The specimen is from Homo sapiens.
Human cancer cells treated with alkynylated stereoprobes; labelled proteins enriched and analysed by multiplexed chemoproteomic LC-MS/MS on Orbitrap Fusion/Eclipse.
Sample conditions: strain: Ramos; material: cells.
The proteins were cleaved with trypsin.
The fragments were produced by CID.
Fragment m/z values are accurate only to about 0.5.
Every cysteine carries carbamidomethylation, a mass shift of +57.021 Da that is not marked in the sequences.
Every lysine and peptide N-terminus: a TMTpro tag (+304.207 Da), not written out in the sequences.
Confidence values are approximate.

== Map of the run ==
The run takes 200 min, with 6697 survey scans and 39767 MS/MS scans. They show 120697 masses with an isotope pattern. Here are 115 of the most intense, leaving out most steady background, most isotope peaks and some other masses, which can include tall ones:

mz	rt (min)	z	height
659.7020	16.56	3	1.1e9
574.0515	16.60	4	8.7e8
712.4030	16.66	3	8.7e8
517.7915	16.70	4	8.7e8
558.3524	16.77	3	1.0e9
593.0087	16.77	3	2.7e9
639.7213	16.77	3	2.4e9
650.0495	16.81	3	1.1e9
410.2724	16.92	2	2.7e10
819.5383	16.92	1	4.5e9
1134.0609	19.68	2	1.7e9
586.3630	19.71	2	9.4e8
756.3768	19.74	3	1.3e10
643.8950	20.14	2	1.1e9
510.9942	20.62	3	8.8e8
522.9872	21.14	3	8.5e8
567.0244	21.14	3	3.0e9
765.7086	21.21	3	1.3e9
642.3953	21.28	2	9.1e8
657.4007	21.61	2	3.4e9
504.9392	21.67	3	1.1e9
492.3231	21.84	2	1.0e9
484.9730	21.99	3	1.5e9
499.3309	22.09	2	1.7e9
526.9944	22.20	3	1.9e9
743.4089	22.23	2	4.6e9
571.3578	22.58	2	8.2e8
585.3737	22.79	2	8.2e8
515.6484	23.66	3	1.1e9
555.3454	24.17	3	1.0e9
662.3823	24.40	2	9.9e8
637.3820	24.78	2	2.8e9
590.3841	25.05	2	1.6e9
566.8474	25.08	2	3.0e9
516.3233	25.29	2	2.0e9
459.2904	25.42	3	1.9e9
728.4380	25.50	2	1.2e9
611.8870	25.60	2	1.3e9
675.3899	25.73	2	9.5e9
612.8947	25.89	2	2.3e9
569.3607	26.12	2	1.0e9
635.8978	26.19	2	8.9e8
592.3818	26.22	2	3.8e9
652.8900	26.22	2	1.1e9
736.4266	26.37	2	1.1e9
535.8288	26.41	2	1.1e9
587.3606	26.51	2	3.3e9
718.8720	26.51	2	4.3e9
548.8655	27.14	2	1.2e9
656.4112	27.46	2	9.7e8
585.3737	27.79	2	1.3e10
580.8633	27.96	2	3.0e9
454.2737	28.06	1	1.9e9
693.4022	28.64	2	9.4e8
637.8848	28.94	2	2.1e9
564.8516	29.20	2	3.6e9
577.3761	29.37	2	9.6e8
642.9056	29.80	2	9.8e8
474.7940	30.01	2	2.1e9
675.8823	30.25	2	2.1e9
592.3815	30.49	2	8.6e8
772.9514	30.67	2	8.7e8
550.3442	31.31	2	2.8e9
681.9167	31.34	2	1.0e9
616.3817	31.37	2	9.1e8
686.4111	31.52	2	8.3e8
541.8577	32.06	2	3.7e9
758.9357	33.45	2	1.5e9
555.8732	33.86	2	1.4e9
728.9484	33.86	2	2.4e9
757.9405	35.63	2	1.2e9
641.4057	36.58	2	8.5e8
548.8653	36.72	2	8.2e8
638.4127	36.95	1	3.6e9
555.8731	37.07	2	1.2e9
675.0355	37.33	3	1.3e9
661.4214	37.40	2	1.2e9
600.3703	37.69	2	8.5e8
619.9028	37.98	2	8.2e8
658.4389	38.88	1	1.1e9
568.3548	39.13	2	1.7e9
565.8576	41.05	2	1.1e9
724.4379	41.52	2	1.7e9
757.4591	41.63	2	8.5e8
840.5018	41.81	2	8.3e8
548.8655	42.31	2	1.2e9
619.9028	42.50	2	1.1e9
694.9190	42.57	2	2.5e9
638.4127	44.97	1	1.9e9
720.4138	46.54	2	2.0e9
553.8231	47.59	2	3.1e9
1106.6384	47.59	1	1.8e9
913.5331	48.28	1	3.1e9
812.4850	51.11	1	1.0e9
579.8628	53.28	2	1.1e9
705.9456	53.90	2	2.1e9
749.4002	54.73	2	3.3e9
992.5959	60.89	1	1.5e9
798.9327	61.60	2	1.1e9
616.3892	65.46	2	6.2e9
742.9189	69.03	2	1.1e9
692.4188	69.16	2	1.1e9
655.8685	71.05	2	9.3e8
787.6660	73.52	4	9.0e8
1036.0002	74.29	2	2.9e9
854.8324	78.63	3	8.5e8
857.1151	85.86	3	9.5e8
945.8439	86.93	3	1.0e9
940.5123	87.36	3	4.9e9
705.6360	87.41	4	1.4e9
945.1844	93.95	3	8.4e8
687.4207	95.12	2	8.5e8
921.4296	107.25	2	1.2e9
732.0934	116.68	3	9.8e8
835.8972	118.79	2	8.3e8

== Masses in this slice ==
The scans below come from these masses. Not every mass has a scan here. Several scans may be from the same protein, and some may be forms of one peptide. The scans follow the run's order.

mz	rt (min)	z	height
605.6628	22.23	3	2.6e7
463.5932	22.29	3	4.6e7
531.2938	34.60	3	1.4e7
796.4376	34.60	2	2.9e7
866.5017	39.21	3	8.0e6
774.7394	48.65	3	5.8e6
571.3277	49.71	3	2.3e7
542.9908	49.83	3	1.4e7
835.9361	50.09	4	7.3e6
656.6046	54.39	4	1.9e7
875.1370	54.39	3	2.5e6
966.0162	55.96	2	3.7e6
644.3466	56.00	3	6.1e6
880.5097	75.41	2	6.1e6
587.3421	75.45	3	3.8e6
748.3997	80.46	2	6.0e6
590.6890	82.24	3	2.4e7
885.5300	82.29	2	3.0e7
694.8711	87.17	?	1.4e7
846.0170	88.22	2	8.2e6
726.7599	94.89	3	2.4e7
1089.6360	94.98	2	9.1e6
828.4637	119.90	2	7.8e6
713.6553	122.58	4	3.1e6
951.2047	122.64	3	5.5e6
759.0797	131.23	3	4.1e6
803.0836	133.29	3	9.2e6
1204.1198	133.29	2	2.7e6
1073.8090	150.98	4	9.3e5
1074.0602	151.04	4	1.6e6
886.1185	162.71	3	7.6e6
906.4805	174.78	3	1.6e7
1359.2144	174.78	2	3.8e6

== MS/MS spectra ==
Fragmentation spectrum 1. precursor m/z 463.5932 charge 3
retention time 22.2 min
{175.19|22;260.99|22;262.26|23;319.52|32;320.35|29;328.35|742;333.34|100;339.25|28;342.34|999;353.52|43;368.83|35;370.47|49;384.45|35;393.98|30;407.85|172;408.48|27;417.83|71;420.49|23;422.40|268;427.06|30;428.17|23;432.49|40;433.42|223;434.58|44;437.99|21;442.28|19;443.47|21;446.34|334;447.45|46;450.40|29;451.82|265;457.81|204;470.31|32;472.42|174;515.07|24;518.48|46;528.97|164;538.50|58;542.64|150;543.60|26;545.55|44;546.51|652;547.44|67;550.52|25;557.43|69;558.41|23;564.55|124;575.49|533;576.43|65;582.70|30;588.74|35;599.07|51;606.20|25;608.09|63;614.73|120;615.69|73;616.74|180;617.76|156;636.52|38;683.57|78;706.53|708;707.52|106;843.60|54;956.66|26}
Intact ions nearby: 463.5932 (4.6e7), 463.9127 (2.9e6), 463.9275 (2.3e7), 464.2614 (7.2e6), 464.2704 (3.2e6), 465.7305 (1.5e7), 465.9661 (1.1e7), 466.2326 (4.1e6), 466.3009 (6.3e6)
Peaks accounted for: 175.19 [y1]; 262.26 [y2]; 333.34 [y3]; 446.34 [y4]; 575.49 [y5]; 706.53 [y6]; 843.60 [y7]; 422.40 [y7^2]; 956.66 [y8]; 433.42 [b1]; 546.51 [b2]; 683.57 [b3]; 342.34 [b3^2]; 407.85 [b4^2]; 472.42 [b5^2]; 528.97 [b6^2]; 564.55 [b7^2]; 608.09 [b8^2]; 557.43 [y5-H2O]; 518.48 [a2]; 457.81 [precursor-H2O^3]; 434.58 [b1 13C]; 447.45 [y4 13C]; 547.44 [b2 13C]; 576.43 [y5 13C]; 707.52 [y6 13C]
Best hit: QLHMELASR
Estimated confidence: 99%
Protein: DNA-directed RNA polymerase, mitochondrial (POLRMT, O00411)

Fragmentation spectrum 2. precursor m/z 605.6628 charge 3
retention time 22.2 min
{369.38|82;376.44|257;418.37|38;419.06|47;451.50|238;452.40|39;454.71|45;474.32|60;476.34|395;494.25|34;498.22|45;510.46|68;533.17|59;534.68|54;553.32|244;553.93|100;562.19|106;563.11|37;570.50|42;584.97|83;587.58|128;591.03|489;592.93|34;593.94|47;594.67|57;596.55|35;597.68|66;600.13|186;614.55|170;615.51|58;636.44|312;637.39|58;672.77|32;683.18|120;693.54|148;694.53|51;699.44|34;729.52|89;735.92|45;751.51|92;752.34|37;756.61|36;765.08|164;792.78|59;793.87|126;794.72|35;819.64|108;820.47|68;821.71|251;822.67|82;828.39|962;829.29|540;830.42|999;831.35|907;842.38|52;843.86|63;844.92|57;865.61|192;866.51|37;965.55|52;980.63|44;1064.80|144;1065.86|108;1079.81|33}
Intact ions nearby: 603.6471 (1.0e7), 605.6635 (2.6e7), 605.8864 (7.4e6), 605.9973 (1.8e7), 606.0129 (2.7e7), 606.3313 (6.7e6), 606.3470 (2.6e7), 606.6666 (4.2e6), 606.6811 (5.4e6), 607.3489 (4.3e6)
Peaks accounted for: 451.50 [y1]; 614.55 [y2]; 751.51 [y3]; 376.44 [y3^2]; 498.22 [y6^2]; 562.19 [y7^2]; 418.37 [b1]; 693.54 [b3]; 821.71 [b4]; 965.55 [b6]; 1064.80 [b7]; 683.18 [b9^2]; 596.55 [y2-H2O]; 600.13 [precursor-H2O^3]; 452.40 [y1 13C]; 615.51 [y2 13C]; 694.53 [b3 13C]; 752.34 [y3 13C]; 822.67 [b4 13C]; 1065.86 [b7 13C]
Best hit: ICDQSGVHYK
Estimated confidence: 99%
Protein: 5-taurinomethyluridine-[tRNA] synthase subunit MTO1, mitochondrial (MTO1, Q9Y2Z2)

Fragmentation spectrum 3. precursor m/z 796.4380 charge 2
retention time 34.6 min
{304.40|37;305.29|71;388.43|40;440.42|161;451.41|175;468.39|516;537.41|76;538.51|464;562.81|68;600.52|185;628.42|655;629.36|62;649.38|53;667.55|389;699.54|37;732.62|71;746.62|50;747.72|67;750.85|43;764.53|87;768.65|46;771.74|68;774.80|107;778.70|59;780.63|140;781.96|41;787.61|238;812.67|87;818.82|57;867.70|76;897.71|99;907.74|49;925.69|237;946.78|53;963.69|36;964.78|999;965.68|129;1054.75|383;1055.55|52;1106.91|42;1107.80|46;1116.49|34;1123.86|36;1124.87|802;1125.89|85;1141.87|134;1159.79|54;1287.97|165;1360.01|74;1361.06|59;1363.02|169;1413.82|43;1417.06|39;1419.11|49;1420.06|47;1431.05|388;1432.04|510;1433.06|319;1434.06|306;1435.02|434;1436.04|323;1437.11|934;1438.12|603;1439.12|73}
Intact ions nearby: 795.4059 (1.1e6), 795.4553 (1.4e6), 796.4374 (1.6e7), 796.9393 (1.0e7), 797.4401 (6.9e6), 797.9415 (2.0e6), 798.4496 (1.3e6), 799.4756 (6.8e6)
Peaks accounted for: 451.41 [y1]; 538.51 [y2]; 667.55 [y3]; 780.63 [y4]; 867.70 [y5]; 964.78 [y6]; 1124.87 [y7]; 468.39 [b1]; 628.42 [b2]; 812.67 [b4]; 925.69 [b5]; 1054.75 [b6]; 1141.87 [b7]; 649.38 [y3-H2O]; 946.78 [y6-H2O]; 1107.80 [y7-NH3]; 907.74 [b5-H2O]; 1123.86 [b7-H2O]; 440.42 [a1]; 600.52 [a2]; 897.71 [a5]; 787.61 [precursor-H2O^2]; 629.36 [b2 13C]; 965.68 [y6 13C]; 1125.89 [y7 13C]
Best hit: YCPSIESK
Estimated confidence: 99%
Protein: 5-taurinomethyluridine-[tRNA] synthase subunit MTO1, mitochondrial (MTO1, Q9Y2Z2)

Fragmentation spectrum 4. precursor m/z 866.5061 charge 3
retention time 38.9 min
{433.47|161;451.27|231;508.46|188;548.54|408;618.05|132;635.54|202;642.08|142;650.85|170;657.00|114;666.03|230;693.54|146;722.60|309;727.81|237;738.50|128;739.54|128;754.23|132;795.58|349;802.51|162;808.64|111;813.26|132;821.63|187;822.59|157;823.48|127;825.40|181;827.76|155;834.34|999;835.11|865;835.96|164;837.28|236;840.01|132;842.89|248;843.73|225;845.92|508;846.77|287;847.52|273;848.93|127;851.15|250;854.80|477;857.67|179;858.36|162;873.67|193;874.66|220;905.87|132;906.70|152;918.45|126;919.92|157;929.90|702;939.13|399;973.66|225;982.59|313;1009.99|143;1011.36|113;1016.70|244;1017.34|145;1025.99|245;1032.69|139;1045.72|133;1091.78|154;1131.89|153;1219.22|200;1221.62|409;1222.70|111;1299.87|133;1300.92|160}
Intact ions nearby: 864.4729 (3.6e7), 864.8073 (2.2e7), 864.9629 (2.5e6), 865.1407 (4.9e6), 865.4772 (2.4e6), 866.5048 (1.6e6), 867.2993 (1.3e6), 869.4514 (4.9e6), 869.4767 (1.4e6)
Peaks accounted for: 451.27 [y1]; 548.54 [y2]; 635.54 [y3]; 722.60 [y4]; 821.63 [y5]; 808.64 [b2]; 905.87 [b3]; 666.03 [b8^2]; 845.92 [b11^2]; 1025.99 [b15^2]; 433.47 [y1-H2O]; 929.90 [b13-H2O^2]; 1016.70 [b5-NH3 or b15-H2O^2]
Best hit: KAPAGPSLEETSVSSPK
Estimated confidence: 98%
Protein: HEAT repeat-containing protein 6 (HEATR6, Q6AI08)

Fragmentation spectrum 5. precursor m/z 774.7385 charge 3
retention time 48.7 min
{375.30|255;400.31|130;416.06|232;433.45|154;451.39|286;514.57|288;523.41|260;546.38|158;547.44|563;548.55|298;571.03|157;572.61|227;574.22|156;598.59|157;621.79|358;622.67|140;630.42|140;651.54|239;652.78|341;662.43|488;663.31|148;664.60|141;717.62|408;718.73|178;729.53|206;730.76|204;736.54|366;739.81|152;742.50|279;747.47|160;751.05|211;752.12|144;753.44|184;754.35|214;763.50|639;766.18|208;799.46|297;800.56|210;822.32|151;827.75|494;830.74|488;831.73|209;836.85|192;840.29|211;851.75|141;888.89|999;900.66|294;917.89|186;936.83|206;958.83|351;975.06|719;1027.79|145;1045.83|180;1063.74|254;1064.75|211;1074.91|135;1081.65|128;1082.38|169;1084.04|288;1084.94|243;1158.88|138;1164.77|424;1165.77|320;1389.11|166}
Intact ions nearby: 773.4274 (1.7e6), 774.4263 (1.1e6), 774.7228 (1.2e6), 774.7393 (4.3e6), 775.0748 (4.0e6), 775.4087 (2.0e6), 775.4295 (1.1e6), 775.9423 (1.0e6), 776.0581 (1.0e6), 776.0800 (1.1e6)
Peaks accounted for: 375.30 [y3]; 547.44 [y5]; 662.43 [y6]; 799.46 [y7]; 900.66 [y8]; 1063.74 [y9]; 1164.77 [y10]; 433.45 [b1]; 546.38 [b2]; 717.62 [b5]; 830.74 [b6]; 958.83 [b7]; 1045.83 [b8]; 1158.88 [b9]; 888.89 [b14^2]; 1074.91 [b18^2]; 1027.79 [b8-H2O]; 621.79 [b10-H2O^2]; 822.32 [b13-H2O^2]; 630.42 [b10^2 or y11-H2O^2]; 663.31 [y6 13C]; 718.73 [b5 13C]; 831.73 [b6 13C]; 1064.75 [y9 13C]; 1165.77 [y10 13C]
Best hit: QIGGGIQSITYTHN(deam)GDISR
Estimated confidence: 98%
Protein: DNA-directed RNA polymerase, mitochondrial (POLRMT, O00411)

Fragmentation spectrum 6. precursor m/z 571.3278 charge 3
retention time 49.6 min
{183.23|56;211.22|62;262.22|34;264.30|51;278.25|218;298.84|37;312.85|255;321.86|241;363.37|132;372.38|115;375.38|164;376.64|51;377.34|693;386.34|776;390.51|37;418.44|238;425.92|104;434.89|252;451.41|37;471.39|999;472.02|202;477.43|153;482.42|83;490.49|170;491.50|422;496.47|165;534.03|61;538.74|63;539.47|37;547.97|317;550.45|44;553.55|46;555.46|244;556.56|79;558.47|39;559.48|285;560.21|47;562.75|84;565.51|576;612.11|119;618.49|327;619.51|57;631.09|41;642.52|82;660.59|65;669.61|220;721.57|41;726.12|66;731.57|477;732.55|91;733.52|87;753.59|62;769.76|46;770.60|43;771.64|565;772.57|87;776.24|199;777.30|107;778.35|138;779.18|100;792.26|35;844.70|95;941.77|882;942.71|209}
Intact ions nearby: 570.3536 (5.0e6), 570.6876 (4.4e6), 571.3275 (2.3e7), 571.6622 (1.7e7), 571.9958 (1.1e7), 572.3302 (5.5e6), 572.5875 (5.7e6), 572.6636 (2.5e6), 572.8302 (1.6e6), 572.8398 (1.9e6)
Peaks accounted for: 262.22 [y2]; 375.38 [y3]; 490.49 [y4]; 618.49 [y5]; 731.57 [y6]; 844.70 [y7]; 941.77 [y8]; 471.39 [y8^2]; 418.44 [b1]; 555.46 [b2]; 278.25 [b2^2]; 642.52 [b3]; 321.86 [b3^2]; 771.64 [b4]; 386.34 [b4^2]; 434.89 [b5^2]; 491.50 [b6^2]; 547.97 [b7^2]; 612.11 [b8^2]; 669.61 [b9^2]; 726.12 [b10^2]; 769.76 [b11^2]; 753.59 [b4-H2O]; 482.42 [b6-H2O^2]; 660.59 [b9-H2O^2]; 390.51 [a1]; 565.51 [precursor-H2O^3]; 556.56 [b2 13C]; 619.51 [y5 13C]; 732.55 [y6 13C]; 772.57 [b4 13C]; 942.71 [y8 13C]
Best hit: LHSEPILQDLSR
Estimated confidence: 99%
Protein: DNA-directed RNA polymerase, mitochondrial (POLRMT, O00411)

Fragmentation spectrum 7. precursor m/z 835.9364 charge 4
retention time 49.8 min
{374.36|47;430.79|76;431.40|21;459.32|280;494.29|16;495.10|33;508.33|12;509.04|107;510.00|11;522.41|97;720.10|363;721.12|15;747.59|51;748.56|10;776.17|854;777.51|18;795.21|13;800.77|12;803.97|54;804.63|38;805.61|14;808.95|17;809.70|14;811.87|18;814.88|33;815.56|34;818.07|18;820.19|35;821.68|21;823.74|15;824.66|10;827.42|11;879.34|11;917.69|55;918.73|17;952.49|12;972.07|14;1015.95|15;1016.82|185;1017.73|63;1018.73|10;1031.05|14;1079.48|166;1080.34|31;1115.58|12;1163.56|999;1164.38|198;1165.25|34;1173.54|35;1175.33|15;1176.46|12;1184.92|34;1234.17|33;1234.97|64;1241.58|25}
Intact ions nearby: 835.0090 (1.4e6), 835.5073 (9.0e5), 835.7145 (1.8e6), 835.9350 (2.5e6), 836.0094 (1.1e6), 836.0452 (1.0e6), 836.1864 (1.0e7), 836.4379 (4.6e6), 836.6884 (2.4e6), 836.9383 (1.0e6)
Peaks accounted for: 1079.48 [y21^2]; 720.10 [y21^3]; 1163.56 [y23^2]; 776.17 [y23^3]; 1241.58 [y25^2]; 522.41 [b2]; 747.59 [b4]; 374.36 [b4^2]; 917.69 [b6]; 459.32 [b6^2]; 1016.82 [b7]; 509.04 [b7^2]; 1184.92 [b9]; 748.56 [b4 13C]; 918.73 [b6 13C]; 1017.73 [b7 13C]
Best hit: GCPQLGVPAPPSEAPQPPEAHLPHSAAPAR
Estimated confidence: 60%
Other candidates: other (40%)
Protein: DNA-directed RNA polymerase, mitochondrial (POLRMT, O00411), if the peptide is right

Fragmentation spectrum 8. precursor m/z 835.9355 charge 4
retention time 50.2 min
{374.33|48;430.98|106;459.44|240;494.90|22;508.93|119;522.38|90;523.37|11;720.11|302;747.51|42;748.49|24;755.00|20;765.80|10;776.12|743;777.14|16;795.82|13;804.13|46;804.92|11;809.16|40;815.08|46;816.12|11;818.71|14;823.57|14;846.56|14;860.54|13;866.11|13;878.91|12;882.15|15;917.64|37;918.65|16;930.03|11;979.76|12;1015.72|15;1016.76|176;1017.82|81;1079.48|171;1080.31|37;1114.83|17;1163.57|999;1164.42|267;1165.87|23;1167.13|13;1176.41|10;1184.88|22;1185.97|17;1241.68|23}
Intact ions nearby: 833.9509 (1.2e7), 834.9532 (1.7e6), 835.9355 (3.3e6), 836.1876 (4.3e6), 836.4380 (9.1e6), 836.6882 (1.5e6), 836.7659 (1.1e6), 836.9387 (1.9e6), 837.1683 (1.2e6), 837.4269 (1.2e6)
Peaks accounted for: 1079.48 [y21^2]; 720.11 [y21^3]; 1163.57 [y23^2]; 776.12 [y23^3]; 809.16 [y24^3]; 522.38 [b2]; 747.51 [b4]; 374.33 [b4^2]; 430.98 [b5^2]; 917.64 [b6]; 459.44 [b6^2]; 1016.76 [b7]; 508.93 [b7^2]; 1184.88 [b9]; 523.37 [b2 13C]; 748.49 [b4 13C]; 918.65 [b6 13C]; 1017.82 [b7 13C]; 1185.97 [b9 13C]
Best hit: GCPQLGVPAPPSEAPQPPEAHLPHSAAPAR
Estimated confidence: 60%
Other candidates: other (40%)
Protein: DNA-directed RNA polymerase, mitochondrial (POLRMT, O00411), if the peptide is right

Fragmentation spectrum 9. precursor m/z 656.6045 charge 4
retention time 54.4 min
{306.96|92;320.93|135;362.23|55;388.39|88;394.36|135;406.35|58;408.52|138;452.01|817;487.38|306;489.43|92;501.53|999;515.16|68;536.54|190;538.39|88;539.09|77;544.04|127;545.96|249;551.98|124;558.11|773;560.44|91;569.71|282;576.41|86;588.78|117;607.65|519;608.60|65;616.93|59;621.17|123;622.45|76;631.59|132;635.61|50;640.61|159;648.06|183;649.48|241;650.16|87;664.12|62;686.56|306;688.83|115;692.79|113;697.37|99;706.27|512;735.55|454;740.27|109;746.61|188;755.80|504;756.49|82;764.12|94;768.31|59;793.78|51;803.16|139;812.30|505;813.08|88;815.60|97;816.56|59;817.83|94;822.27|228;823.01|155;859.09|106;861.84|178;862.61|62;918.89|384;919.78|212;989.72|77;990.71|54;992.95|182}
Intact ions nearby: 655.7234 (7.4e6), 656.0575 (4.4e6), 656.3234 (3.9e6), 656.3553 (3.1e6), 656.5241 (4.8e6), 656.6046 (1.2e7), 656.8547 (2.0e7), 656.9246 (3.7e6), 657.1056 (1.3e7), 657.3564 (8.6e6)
Peaks accounted for: 388.39 [y4]; 489.43 [y5]; 560.44 [y6]; 631.59 [y7]; 918.89 [y10]; 989.72 [y11]; 621.17 [y14^2]; 649.48 [y15^2]; 706.27 [y16^2]; 755.80 [y17^2]; 812.30 [y18^2]; 992.95 [y21^2]; 640.61 [b3]; 320.93 [b3^2]; 452.01 [b5^2]; 501.53 [b6^2]; 558.11 [b7^2]; 607.65 [b8^2]; 664.12 [b9^2]; 692.79 [b10^2]; 861.84 [y9 or y19^2]; 919.78 [y10 13C]; 990.71 [y11 13C]
Best hit: TPHFDVIVIGGGHAGTEAATAAAR
Estimated confidence: 99%
Protein: 5-taurinomethyluridine-[tRNA] synthase subunit MTO1, mitochondrial (MTO1, Q9Y2Z2)

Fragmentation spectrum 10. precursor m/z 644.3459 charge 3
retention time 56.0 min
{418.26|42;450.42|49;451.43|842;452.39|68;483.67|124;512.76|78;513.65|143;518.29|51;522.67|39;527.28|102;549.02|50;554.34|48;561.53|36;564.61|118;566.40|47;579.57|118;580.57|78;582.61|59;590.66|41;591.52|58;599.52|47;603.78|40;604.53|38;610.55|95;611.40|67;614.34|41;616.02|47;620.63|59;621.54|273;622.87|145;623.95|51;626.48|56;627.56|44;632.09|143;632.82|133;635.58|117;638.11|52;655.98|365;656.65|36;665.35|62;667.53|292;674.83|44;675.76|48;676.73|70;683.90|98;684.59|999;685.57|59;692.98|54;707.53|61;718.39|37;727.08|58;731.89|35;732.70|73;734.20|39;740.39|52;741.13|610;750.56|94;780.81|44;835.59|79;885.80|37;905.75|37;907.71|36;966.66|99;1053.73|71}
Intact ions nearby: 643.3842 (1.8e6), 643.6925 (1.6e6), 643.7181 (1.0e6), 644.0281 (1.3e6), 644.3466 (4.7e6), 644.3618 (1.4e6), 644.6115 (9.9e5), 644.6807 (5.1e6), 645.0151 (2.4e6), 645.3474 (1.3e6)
Peaks accounted for: 451.43 [y1]; 564.61 [y2]; 621.54 [y3]; 750.56 [y4]; 483.67 [y6^2]; 549.02 [y7^2]; 707.53 [b3]; 835.59 [b4]; 966.66 [b5]; 1053.73 [b6]; 527.28 [b6^2]; 655.98 [b8^2]; 684.59 [b9^2]; 741.13 [b10^2]; 452.39 [y1 13C]
Best hit: CLEQMSQEGLK
Estimated confidence: 99%
Protein: DNA-directed RNA polymerase, mitochondrial (POLRMT, O00411)

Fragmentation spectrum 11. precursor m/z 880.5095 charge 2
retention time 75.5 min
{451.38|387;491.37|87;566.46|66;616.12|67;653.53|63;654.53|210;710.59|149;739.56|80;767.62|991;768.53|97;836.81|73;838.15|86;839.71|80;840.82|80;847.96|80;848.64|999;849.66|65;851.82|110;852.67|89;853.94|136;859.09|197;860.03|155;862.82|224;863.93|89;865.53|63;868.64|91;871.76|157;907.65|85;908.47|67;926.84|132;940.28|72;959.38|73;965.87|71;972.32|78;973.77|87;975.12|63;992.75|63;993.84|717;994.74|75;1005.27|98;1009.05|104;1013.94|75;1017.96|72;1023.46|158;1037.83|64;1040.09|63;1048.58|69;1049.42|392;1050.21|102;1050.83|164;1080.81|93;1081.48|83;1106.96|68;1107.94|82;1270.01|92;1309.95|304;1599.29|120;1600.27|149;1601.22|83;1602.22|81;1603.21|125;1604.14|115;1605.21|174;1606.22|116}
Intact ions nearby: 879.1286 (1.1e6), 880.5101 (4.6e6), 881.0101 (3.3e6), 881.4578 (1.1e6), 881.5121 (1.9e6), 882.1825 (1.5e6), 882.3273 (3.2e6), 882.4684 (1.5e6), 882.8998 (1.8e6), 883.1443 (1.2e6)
Peaks accounted for: 451.38 [y1]; 566.46 [y2]; 653.53 [y3]; 710.59 [y4]; 993.84 [y7]; 1106.96 [y8]; 1270.01 [y9]; 491.37 [b2]; 654.53 [b3]; 1050.83 [b7]; 1107.94 [b8]; 1309.95 [b10]; 739.56 [a4]; 965.87 [a6]; 767.62 [y5 or b4]; 871.76 [precursor-H2O^2]; 994.74 [y7 13C]
Best hit: GEYILLGGSDK
Estimated confidence: 99%
Protein: Intraflagellar transport protein 122 homolog (IFT122, Q9HBG6)

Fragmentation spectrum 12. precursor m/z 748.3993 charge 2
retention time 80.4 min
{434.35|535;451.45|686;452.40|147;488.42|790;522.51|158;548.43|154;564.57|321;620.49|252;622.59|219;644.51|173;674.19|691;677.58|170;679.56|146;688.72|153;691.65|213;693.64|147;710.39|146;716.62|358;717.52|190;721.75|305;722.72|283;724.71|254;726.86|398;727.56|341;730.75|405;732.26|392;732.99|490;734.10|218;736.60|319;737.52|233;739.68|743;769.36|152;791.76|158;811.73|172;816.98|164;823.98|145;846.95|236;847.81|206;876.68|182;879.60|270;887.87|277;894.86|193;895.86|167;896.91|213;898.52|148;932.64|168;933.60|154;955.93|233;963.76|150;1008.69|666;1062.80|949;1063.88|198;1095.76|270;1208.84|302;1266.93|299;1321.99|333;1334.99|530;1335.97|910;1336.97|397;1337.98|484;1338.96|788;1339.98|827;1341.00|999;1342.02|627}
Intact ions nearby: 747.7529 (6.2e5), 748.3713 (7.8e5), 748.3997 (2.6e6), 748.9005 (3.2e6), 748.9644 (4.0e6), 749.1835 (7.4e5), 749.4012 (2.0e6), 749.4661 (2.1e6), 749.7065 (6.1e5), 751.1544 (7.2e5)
Peaks accounted for: 488.42 [y4]; 876.68 [y7]; 1062.80 [y8]; 434.35 [b1]; 620.49 [b2]; 879.60 [b4]; 1008.69 [b5]; 1095.76 [b6]; 1208.84 [b7]; 1321.99 [b8]; 739.68 [precursor-H2O^2]; 1063.88 [y8 13C]
Best hit: EWQMESLIR
Estimated confidence: 98%
Protein: Intraflagellar transport protein 122 homolog (IFT122, Q9HBG6)

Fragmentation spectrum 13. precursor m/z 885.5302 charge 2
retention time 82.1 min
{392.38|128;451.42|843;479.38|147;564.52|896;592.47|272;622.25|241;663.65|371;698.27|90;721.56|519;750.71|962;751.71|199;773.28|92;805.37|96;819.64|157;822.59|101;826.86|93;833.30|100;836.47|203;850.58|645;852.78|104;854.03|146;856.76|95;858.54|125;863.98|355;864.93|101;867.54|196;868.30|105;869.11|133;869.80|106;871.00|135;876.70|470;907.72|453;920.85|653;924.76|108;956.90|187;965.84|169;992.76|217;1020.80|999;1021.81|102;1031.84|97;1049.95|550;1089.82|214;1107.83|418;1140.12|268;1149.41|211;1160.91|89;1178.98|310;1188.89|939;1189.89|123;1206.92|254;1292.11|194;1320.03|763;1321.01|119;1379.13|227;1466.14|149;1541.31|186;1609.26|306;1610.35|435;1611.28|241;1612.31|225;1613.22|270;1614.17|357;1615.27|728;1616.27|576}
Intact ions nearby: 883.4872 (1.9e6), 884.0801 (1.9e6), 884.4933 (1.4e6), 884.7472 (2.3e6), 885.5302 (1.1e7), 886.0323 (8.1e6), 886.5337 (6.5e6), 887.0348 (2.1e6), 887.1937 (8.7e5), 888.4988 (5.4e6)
Peaks accounted for: 663.65 [y3]; 750.71 [y4]; 863.98 [y5]; 920.85 [y6]; 1049.95 [y7]; 1178.98 [y8]; 1292.11 [y9]; 1379.13 [y10]; 392.38 [b1]; 479.38 [b2]; 592.47 [b3]; 721.56 [b4]; 850.58 [b5]; 907.72 [b6]; 1020.80 [b7]; 1107.83 [b8]; 1206.92 [b9]; 1320.03 [b10]; 1031.84 [y7-H2O]; 1160.91 [y8-H2O]; 1089.82 [b8-H2O]; 1188.89 [b9-H2O]; 992.76 [a7]; 451.42 [y1 or a2]; 564.52 [y2 or a3]; 876.70 [precursor-H2O^2]; 751.71 [y4 13C]; 864.93 [y5 13C]; 1021.81 [b7 13C]; 1189.89 [b9-H2O 13C]; 1321.01 [b10 13C]
Best hit: SSLEEGISVLK
Estimated confidence: 99%
Protein: 5-taurinomethyluridine-[tRNA] synthase subunit MTO1, mitochondrial (MTO1, Q9Y2Z2)

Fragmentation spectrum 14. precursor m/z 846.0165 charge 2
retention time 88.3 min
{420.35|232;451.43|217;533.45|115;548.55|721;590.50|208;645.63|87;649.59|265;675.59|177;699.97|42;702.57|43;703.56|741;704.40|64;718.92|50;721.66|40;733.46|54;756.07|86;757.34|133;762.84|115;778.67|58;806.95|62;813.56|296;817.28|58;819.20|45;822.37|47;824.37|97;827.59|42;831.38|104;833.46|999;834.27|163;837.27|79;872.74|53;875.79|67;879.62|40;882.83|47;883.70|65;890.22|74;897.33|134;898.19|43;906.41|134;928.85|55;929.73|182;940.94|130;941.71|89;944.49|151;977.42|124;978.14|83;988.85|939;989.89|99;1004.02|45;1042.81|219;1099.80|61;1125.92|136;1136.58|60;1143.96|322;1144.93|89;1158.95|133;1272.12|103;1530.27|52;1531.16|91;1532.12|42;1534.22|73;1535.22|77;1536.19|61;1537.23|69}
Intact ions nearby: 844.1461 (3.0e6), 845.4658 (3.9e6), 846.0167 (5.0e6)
Peaks accounted for: 451.43 [y1]; 548.55 [y2]; 649.59 [y3]; 762.84 [y4]; 988.85 [y6]; 1158.95 [y8]; 1272.12 [y9]; 420.35 [b1]; 533.45 [b2]; 590.50 [b3]; 703.56 [b4]; 929.73 [b6]; 1042.81 [b7]; 1143.96 [b8]; 675.59 [a4]; 837.27 [precursor-H2O^2]; 704.40 [b4 13C]; 989.89 [y6 13C]; 1144.93 [b8 13C]
Best hit: DIGLPEITPK
Estimated confidence: 99%
Protein: Nuclear receptor coactivator 2 (NCOA2, Q15596)

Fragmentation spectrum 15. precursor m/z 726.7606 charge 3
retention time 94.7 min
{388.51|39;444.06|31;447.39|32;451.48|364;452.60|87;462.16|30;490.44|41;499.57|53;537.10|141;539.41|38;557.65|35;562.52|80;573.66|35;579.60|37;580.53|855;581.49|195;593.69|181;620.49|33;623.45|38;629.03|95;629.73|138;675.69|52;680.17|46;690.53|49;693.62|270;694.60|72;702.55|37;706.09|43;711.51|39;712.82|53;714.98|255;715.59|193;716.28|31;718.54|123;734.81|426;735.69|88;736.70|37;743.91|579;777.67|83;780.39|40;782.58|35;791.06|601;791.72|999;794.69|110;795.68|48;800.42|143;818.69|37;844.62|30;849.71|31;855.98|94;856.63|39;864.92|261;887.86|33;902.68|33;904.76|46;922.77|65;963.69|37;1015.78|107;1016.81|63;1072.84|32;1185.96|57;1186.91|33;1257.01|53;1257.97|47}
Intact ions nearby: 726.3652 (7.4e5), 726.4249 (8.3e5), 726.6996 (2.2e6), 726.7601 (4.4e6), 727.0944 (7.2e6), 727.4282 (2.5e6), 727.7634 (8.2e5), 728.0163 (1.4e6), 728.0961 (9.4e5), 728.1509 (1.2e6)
Peaks accounted for: 451.48 [y1]; 580.53 [y2]; 693.62 [y3]; 794.69 [y4]; 922.77 [y5]; 718.54 [b4]; 902.68 [b6]; 1015.78 [b7]; 1072.84 [b8]; 537.10 [b8^2]; 1185.96 [b9]; 593.69 [b9^2]; 1257.01 [b10]; 629.03 [b10^2]; 743.91 [b12^2]; 800.42 [b13^2]; 864.92 [b14^2]; 777.67 [y4-NH3]; 904.76 [y5-H2O]; 734.81 [b12-H2O^2]; 791.06 [b13-H2O^2]; 447.39 [a2]; 690.53 [a4]; 562.52 [a3 or y2-H2O]; 452.60 [y1 13C]; 581.49 [y2 13C]; 694.60 [y3 13C]; 795.68 [y4 13C]; 1016.81 [b7 13C]; 1186.91 [b9 13C]; 1257.97 [b10 13C]
Best hit: LGDQPSIGLAQTLEK
Estimated confidence: 99%
Protein: 5-taurinomethyluridine-[tRNA] synthase subunit MTO1, mitochondrial (MTO1, Q9Y2Z2)

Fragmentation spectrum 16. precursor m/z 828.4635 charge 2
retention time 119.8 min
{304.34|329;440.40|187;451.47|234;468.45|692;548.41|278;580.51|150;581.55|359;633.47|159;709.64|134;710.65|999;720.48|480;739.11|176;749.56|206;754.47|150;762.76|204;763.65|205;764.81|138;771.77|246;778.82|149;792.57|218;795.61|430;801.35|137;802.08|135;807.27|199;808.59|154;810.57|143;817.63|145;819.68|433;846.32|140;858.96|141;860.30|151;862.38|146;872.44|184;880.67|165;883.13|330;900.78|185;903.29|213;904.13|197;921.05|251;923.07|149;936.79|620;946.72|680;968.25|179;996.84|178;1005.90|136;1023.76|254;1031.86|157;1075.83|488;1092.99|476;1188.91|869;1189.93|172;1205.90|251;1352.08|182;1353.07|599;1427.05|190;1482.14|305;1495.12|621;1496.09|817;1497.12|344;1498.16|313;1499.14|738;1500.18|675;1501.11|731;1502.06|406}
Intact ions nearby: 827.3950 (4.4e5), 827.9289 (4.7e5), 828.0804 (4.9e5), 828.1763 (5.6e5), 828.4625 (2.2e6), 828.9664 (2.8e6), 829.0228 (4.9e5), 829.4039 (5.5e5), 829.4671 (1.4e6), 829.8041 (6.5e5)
Peaks accounted for: 304.34 [y2]; 633.47 [y5]; 720.48 [y6]; 946.72 [y8]; 1075.83 [y9]; 1188.91 [y10]; 468.45 [b1]; 581.55 [b2]; 710.65 [b3]; 936.79 [b5]; 1023.76 [b6]; 1353.07 [b9]; 1482.14 [b10]; 1205.90 [b8-H2O]; 440.40 [a1]; 819.68 [precursor-H2O^2]; 1189.93 [y10 13C]
Best hit: YLELISSIEER
Estimated confidence: 99%
Protein: Intraflagellar transport protein 122 homolog (IFT122, Q9HBG6)

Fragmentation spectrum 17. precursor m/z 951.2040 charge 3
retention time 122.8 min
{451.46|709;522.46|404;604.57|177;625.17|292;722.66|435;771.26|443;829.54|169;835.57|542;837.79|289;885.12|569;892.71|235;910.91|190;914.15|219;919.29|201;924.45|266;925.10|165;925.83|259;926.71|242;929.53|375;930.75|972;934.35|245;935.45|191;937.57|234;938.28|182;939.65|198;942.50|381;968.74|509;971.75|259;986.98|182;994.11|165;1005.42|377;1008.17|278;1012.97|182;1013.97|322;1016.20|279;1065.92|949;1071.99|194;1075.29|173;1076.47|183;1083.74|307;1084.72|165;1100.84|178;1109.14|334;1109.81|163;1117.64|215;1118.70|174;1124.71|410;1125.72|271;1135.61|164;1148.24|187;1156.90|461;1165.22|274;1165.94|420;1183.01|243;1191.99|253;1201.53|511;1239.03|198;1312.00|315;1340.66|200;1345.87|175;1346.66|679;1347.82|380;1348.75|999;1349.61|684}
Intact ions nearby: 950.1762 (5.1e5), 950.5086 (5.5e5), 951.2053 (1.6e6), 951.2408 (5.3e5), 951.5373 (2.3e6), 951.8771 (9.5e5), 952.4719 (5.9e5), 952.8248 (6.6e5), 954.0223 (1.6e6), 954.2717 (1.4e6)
Peaks accounted for: 451.46 [y1]; 522.46 [y2]; 722.66 [y4]; 837.79 [y5]; 968.74 [y6]; 1083.74 [y7]; 1075.29 [y13^2]; 1124.71 [y14^2]; 1239.03 [y16^2]; 604.57 [b3]; 625.17 [b6^2]; 771.26 [b8^2]; 835.57 [b9^2]; 885.12 [b10^2]; 942.50 [b11^2]; 1008.17 [b12^2]; 1065.92 [b13^2]; 1109.14 [b14^2]; 1165.94 [b15^2]; 1201.53 [b16^2]; 1156.90 [b15-H2O^2]; 1084.72 [y7 13C]
Best hit: ALDVLKYEEVDMDSLAK
Estimated confidence: 99%
Protein: 5-taurinomethyluridine-[tRNA] synthase subunit MTO1, mitochondrial (MTO1, Q9Y2Z2)

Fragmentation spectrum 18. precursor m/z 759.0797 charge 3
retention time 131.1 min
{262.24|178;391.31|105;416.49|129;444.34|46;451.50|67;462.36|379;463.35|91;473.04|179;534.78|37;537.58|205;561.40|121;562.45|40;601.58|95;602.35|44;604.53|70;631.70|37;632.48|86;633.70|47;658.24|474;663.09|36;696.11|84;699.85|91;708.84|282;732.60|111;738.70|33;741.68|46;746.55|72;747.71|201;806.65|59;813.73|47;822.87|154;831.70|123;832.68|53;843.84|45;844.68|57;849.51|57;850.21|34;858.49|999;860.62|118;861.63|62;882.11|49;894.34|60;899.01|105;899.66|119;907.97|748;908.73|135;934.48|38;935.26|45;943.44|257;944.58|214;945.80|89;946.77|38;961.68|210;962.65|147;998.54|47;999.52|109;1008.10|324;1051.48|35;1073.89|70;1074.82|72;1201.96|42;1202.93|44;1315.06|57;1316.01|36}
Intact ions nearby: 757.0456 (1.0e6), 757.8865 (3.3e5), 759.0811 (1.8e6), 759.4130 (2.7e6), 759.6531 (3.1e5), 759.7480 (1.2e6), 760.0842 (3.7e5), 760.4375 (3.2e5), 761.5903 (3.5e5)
Peaks accounted for: 262.24 [y2]; 391.31 [y3]; 462.36 [y4]; 561.40 [y5]; 632.48 [y6]; 746.55 [y7]; 860.62 [y8]; 961.68 [y9]; 1074.82 [y10]; 1202.93 [y11]; 604.53 [b3]; 732.60 [b4]; 831.70 [b5]; 416.49 [b5^2]; 1073.89 [b7]; 1201.96 [b8]; 1315.06 [b9]; 658.24 [b9^2]; 708.84 [b10^2]; 822.87 [b12^2]; 907.97 [b14^2]; 943.44 [b15^2]; 444.34 [y4-H2O]; 537.58 [b7^2 or y10^2]; 463.35 [y4 13C]; 562.45 [y5 13C]; 832.68 [b5 13C]; 861.63 [y8 13C]; 962.65 [y9 13C]; 1316.01 [b9 13C]
Best hit: EAVQVLEQLTNNAVAESR
Estimated confidence: 99%
Protein: Intraflagellar transport protein 122 homolog (IFT122, Q9HBG6)

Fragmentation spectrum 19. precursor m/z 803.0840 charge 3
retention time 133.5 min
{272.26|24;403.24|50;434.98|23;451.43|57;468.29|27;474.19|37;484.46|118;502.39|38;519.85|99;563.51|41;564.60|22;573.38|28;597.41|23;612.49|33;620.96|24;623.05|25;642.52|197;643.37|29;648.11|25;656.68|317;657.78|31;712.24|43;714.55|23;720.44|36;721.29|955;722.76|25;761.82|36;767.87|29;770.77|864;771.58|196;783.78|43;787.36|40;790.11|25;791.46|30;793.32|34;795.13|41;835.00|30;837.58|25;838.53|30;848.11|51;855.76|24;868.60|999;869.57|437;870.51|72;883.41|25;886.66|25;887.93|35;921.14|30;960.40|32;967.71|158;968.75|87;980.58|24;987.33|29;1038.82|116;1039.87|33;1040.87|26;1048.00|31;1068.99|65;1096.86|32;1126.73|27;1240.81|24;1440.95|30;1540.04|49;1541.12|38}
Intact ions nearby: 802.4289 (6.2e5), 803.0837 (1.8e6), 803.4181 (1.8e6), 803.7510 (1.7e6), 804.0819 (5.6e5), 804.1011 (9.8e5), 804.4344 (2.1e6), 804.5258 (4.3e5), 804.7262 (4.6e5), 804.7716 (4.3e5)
Peaks accounted for: 272.26 [y2]; 642.52 [y5]; 771.58 [y6]; 868.60 [y7]; 434.98 [y7^2]; 1096.86 [y9]; 1038.82 [b6]; 519.85 [b6^2]; 1240.81 [b8]; 656.68 [b9^2]; 1540.04 [b11]; 770.77 [b11^2]; 484.46 [y8^2 or b5^2]; 721.29 [b10^2 or y13^2]; 967.71 [y8 or b5]; 643.37 [y5 13C]; 869.57 [y7 13C]; 1039.87 [b6 13C]; 1541.12 [b11 13C]
Best hit: YLCLLASDAEVPEPCLPR
Estimated confidence: 99%
Protein: DNA-directed RNA polymerase, mitochondrial (POLRMT, O00411)

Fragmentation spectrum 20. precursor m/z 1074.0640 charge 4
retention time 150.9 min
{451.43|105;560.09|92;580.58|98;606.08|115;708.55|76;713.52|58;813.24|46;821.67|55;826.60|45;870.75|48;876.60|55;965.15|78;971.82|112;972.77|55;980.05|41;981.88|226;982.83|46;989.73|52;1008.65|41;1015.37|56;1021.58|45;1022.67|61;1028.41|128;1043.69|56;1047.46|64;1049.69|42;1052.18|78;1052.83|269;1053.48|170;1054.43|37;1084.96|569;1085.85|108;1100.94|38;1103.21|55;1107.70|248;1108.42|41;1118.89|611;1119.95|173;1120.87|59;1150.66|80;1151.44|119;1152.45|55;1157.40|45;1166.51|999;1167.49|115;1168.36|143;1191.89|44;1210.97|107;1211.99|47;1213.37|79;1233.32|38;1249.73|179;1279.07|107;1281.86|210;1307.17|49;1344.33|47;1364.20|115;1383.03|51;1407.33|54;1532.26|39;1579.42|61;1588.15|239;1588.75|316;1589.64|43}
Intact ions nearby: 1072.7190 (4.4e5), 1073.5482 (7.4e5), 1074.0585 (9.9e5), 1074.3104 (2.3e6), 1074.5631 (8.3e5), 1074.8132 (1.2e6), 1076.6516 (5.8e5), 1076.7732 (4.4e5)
Peaks accounted for: 451.43 [y1]; 580.58 [y2]; 708.55 [y3]; 821.67 [y4]; 1118.89 [y7]; 560.09 [y7^2]; 981.88 [y15^2]; 1210.97 [b7]; 606.08 [b7^2]; 813.24 [b11^2]; 870.75 [b12^2]; 971.82 [b14^2]; 1028.41 [b15^2]; 1084.96 [b16^2]; 1166.51 [b17^2]; 1279.07 [b19^2]; 1407.33 [b22^2]; 1588.15 [b25^2]; 1100.94 [y7-H2O]; 1211.99 [b7 13C]
Best hit: LHQVWLEPEGMDSDLIYPQGLSM(ox)TLPAELQEK with an M+1 precursor
Estimated confidence: 60%
Other candidates: LHQ(deam)VWLEPEGMDSDLIYPQGLSM(ox)TLPAELQEK (35%)
Protein: 5-taurinomethyluridine-[tRNA] synthase subunit MTO1, mitochondrial (MTO1, Q9Y2Z2)

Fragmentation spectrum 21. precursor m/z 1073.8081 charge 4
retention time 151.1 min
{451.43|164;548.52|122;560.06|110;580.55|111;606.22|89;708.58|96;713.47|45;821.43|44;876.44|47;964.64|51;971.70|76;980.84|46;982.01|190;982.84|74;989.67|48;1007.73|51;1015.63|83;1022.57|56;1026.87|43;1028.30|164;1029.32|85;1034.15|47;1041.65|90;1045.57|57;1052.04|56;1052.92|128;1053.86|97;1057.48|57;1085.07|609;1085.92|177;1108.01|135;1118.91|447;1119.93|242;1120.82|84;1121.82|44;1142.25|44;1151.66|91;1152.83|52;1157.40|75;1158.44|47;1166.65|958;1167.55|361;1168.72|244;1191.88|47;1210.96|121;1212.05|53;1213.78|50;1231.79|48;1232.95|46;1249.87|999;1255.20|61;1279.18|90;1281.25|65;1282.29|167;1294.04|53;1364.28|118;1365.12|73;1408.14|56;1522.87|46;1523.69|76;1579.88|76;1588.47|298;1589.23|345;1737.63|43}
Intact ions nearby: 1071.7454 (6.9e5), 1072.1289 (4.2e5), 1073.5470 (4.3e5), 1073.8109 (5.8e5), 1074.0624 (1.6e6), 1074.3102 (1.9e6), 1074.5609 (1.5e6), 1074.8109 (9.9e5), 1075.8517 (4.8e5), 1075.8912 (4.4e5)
Peaks accounted for: 451.43 [y1]; 580.55 [y2]; 708.58 [y3]; 1118.91 [y7]; 560.06 [y7^2]; 1231.79 [y8]; 982.01 [y15^2]; 1210.96 [b7]; 606.22 [b7^2]; 971.70 [b14^2]; 1028.30 [b15^2]; 1213.78 [y8-H2O]; 1157.40 [b17-H2O^2]; 1212.05 [b7 13C]; 1232.95 [y8 13C]
Best hit: LHQVWLEPEGMDSDLIYPQGLSM(ox)TLPAELQEK
Estimated confidence: 85%
Other candidates: other (15%)
Protein: 5-taurinomethyluridine-[tRNA] synthase subunit MTO1, mitochondrial (MTO1, Q9Y2Z2)

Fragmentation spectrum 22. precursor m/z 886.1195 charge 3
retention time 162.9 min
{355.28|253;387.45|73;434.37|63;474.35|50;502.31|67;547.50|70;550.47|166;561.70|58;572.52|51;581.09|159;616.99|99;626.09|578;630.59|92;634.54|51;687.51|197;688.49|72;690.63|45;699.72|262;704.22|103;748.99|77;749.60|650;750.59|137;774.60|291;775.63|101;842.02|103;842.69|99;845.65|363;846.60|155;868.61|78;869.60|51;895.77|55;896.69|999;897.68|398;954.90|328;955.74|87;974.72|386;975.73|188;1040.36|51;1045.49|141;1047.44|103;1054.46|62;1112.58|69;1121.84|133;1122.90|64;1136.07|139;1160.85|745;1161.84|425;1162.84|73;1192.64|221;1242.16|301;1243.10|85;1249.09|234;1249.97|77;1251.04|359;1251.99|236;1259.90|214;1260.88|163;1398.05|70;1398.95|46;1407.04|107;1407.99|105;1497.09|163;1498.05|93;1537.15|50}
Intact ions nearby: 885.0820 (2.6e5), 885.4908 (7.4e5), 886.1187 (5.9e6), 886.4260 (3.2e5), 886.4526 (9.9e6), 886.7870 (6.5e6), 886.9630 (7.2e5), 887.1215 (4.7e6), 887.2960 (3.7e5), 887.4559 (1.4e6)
Peaks accounted for: 387.45 [y3]; 550.47 [y4]; 687.51 [y5]; 774.60 [y6]; 845.65 [y7]; 974.72 [y8]; 1160.85 [y9]; 581.09 [y9^2]; 1259.90 [y10]; 630.59 [y10^2]; 1407.04 [y11]; 704.22 [y11^2]; 954.90 [y15^2]; 434.37 [b1]; 547.50 [b2]; 634.54 [b3]; 749.60 [b4]; 896.69 [b5]; 1121.84 [b7]; 626.09 [b8^2]; 1398.05 [b9]; 699.72 [b9^2]; 1497.09 [b10]; 748.99 [b10^2]; 842.02 [b11^2]; 1054.46 [b15^2]; 690.63 [b9-H2O^2]; 1045.49 [b15-H2O^2]; 868.61 [a5]; 688.49 [y5 13C]; 750.59 [b4 13C]; 775.63 [y6 13C]; 846.60 [y7 13C]; 897.68 [b5 13C]; 1122.90 [b7 13C]; 1161.84 [y9 13C]; 1260.88 [y10 13C]; 1398.95 [b9 13C]; 1407.99 [y11 13C]; 1498.05 [b10 13C]
Best hit: ELSDFPQEFVWEASHYLVR
Estimated confidence: 99%
Protein: DNA-directed RNA polymerase, mitochondrial (POLRMT, O00411)

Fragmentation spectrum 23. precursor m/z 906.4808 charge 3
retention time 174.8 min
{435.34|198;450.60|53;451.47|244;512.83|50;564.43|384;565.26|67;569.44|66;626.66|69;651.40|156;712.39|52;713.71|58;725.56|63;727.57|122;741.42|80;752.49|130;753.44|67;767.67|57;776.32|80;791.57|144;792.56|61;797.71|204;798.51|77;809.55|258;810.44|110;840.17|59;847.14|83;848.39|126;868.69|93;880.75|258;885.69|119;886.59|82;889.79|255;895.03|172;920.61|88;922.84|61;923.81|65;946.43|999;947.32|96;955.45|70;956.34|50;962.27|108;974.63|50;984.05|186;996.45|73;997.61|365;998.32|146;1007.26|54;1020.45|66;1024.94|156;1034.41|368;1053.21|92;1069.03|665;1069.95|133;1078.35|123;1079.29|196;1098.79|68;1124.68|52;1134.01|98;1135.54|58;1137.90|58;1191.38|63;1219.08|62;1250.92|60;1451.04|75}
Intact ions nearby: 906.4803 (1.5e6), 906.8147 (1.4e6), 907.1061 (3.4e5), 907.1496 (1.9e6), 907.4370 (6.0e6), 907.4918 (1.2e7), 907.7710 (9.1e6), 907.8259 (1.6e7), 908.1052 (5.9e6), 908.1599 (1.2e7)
Peaks accounted for: 435.34 [y3]; 564.43 [y4]; 651.40 [y5]; 752.49 [y6]; 809.55 [y7]; 1124.68 [y10]; 868.69 [b5]; 1137.90 [b8]; 1250.92 [b9]; 797.71 [b12^2]; 848.39 [b13^2]; 1034.41 [b17^2]; 725.56 [y13-H2O^2]; 889.79 [b14-H2O^2]; 946.43 [b15-H2O^2]; 974.63 [b16-H2O^2]; 1069.03 [b18-H2O^2]; 565.26 [y4 13C]; 753.44 [y6 13C]; 810.44 [y7 13C]
Best hit: TEGYIGVLIDDLTTLGTSEPYR
Estimated confidence: 99%
Protein: 5-taurinomethyluridine-[tRNA] synthase subunit MTO1, mitochondrial (MTO1, Q9Y2Z2)

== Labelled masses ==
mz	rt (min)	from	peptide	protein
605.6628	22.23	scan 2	ICDQSGVHYK	MTO1
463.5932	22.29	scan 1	QLHMELASR	POLRMT
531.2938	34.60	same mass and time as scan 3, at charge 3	YCPSIESK	MTO1
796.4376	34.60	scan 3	YCPSIESK	MTO1
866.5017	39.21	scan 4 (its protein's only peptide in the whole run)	KAPAGPSLEETSVSSPK	HEATR6 (rests on one peptide)
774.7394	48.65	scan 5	QIGGGIQSITYTHN(deam)GDISR	POLRMT
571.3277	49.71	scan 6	LHSEPILQDLSR	POLRMT
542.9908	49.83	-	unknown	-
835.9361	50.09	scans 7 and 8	GCPQLGVPAPPSEAPQPPEAHLPHSAAPAR (uncertain)	POLRMT, if the peptide is right
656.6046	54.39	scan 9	TPHFDVIVIGGGHAGTEAATAAAR	MTO1
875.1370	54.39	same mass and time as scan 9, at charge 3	TPHFDVIVIGGGHAGTEAATAAAR	MTO1
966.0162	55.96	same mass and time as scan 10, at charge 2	CLEQMSQEGLK	POLRMT
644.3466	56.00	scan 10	CLEQMSQEGLK	POLRMT
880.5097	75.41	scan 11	GEYILLGGSDK	IFT122
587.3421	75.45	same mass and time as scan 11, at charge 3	GEYILLGGSDK	IFT122
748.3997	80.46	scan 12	EWQMESLIR	IFT122
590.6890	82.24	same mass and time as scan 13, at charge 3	SSLEEGISVLK	MTO1
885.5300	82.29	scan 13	SSLEEGISVLK	MTO1
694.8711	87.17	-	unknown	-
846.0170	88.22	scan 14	DIGLPEITPK	NCOA2
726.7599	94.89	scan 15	LGDQPSIGLAQTLEK	MTO1
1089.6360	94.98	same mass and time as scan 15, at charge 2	LGDQPSIGLAQTLEK	MTO1
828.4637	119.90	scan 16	YLELISSIEER	IFT122
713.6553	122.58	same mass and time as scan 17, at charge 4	ALDVLKYEEVDMDSLAK	MTO1
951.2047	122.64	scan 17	ALDVLKYEEVDMDSLAK	MTO1
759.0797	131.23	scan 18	EAVQVLEQLTNNAVAESR	IFT122
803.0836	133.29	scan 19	YLCLLASDAEVPEPCLPR	POLRMT
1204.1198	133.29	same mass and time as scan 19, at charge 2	YLCLLASDAEVPEPCLPR	POLRMT
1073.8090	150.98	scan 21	LHQVWLEPEGMDSDLIYPQGLSM(ox)TLPAELQEK	MTO1
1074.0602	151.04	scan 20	LHQVWLEPEGMDSDLIYPQGLSM(ox)TLPAELQEK with an M+1 precursor (uncertain)	MTO1
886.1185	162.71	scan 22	ELSDFPQEFVWEASHYLVR	POLRMT
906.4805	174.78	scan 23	TEGYIGVLIDDLTTLGTSEPYR	MTO1
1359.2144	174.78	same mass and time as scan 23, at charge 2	TEGYIGVLIDDLTTLGTSEPYR	MTO1

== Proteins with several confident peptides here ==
- Scans 1, 5, 6, 10, 19 and 22: 6 peptides of DNA-directed RNA polymerase, mitochondrial (POLRMT, O00411). These scans cover residues 319-329, 403-411, 533-550, 1016-1034, 1090-1108 and 1174-1185 of its 1230 residues. Scans 7 and 8 may belong here too.
- Scans 2, 3, 9, 13, 15, 17, 20, 21 and 23: 8 peptides of 5-taurinomethyluridine-[tRNA] synthase subunit MTO1, mitochondrial (MTO1, Q9Y2Z2). These scans cover residues 34-57, 103-112, 213-227, 314-321, 329-360, 468-489, 534-544 and 572-588 of its 717 residues.
- Scans 11, 12, 16 and 18: 4 peptides of Intraflagellar transport protein 122 homolog (IFT122, Q9HBG6). These scans cover residues 292-302, 466-474, 674-684 and 893-910 of its 1241 residues.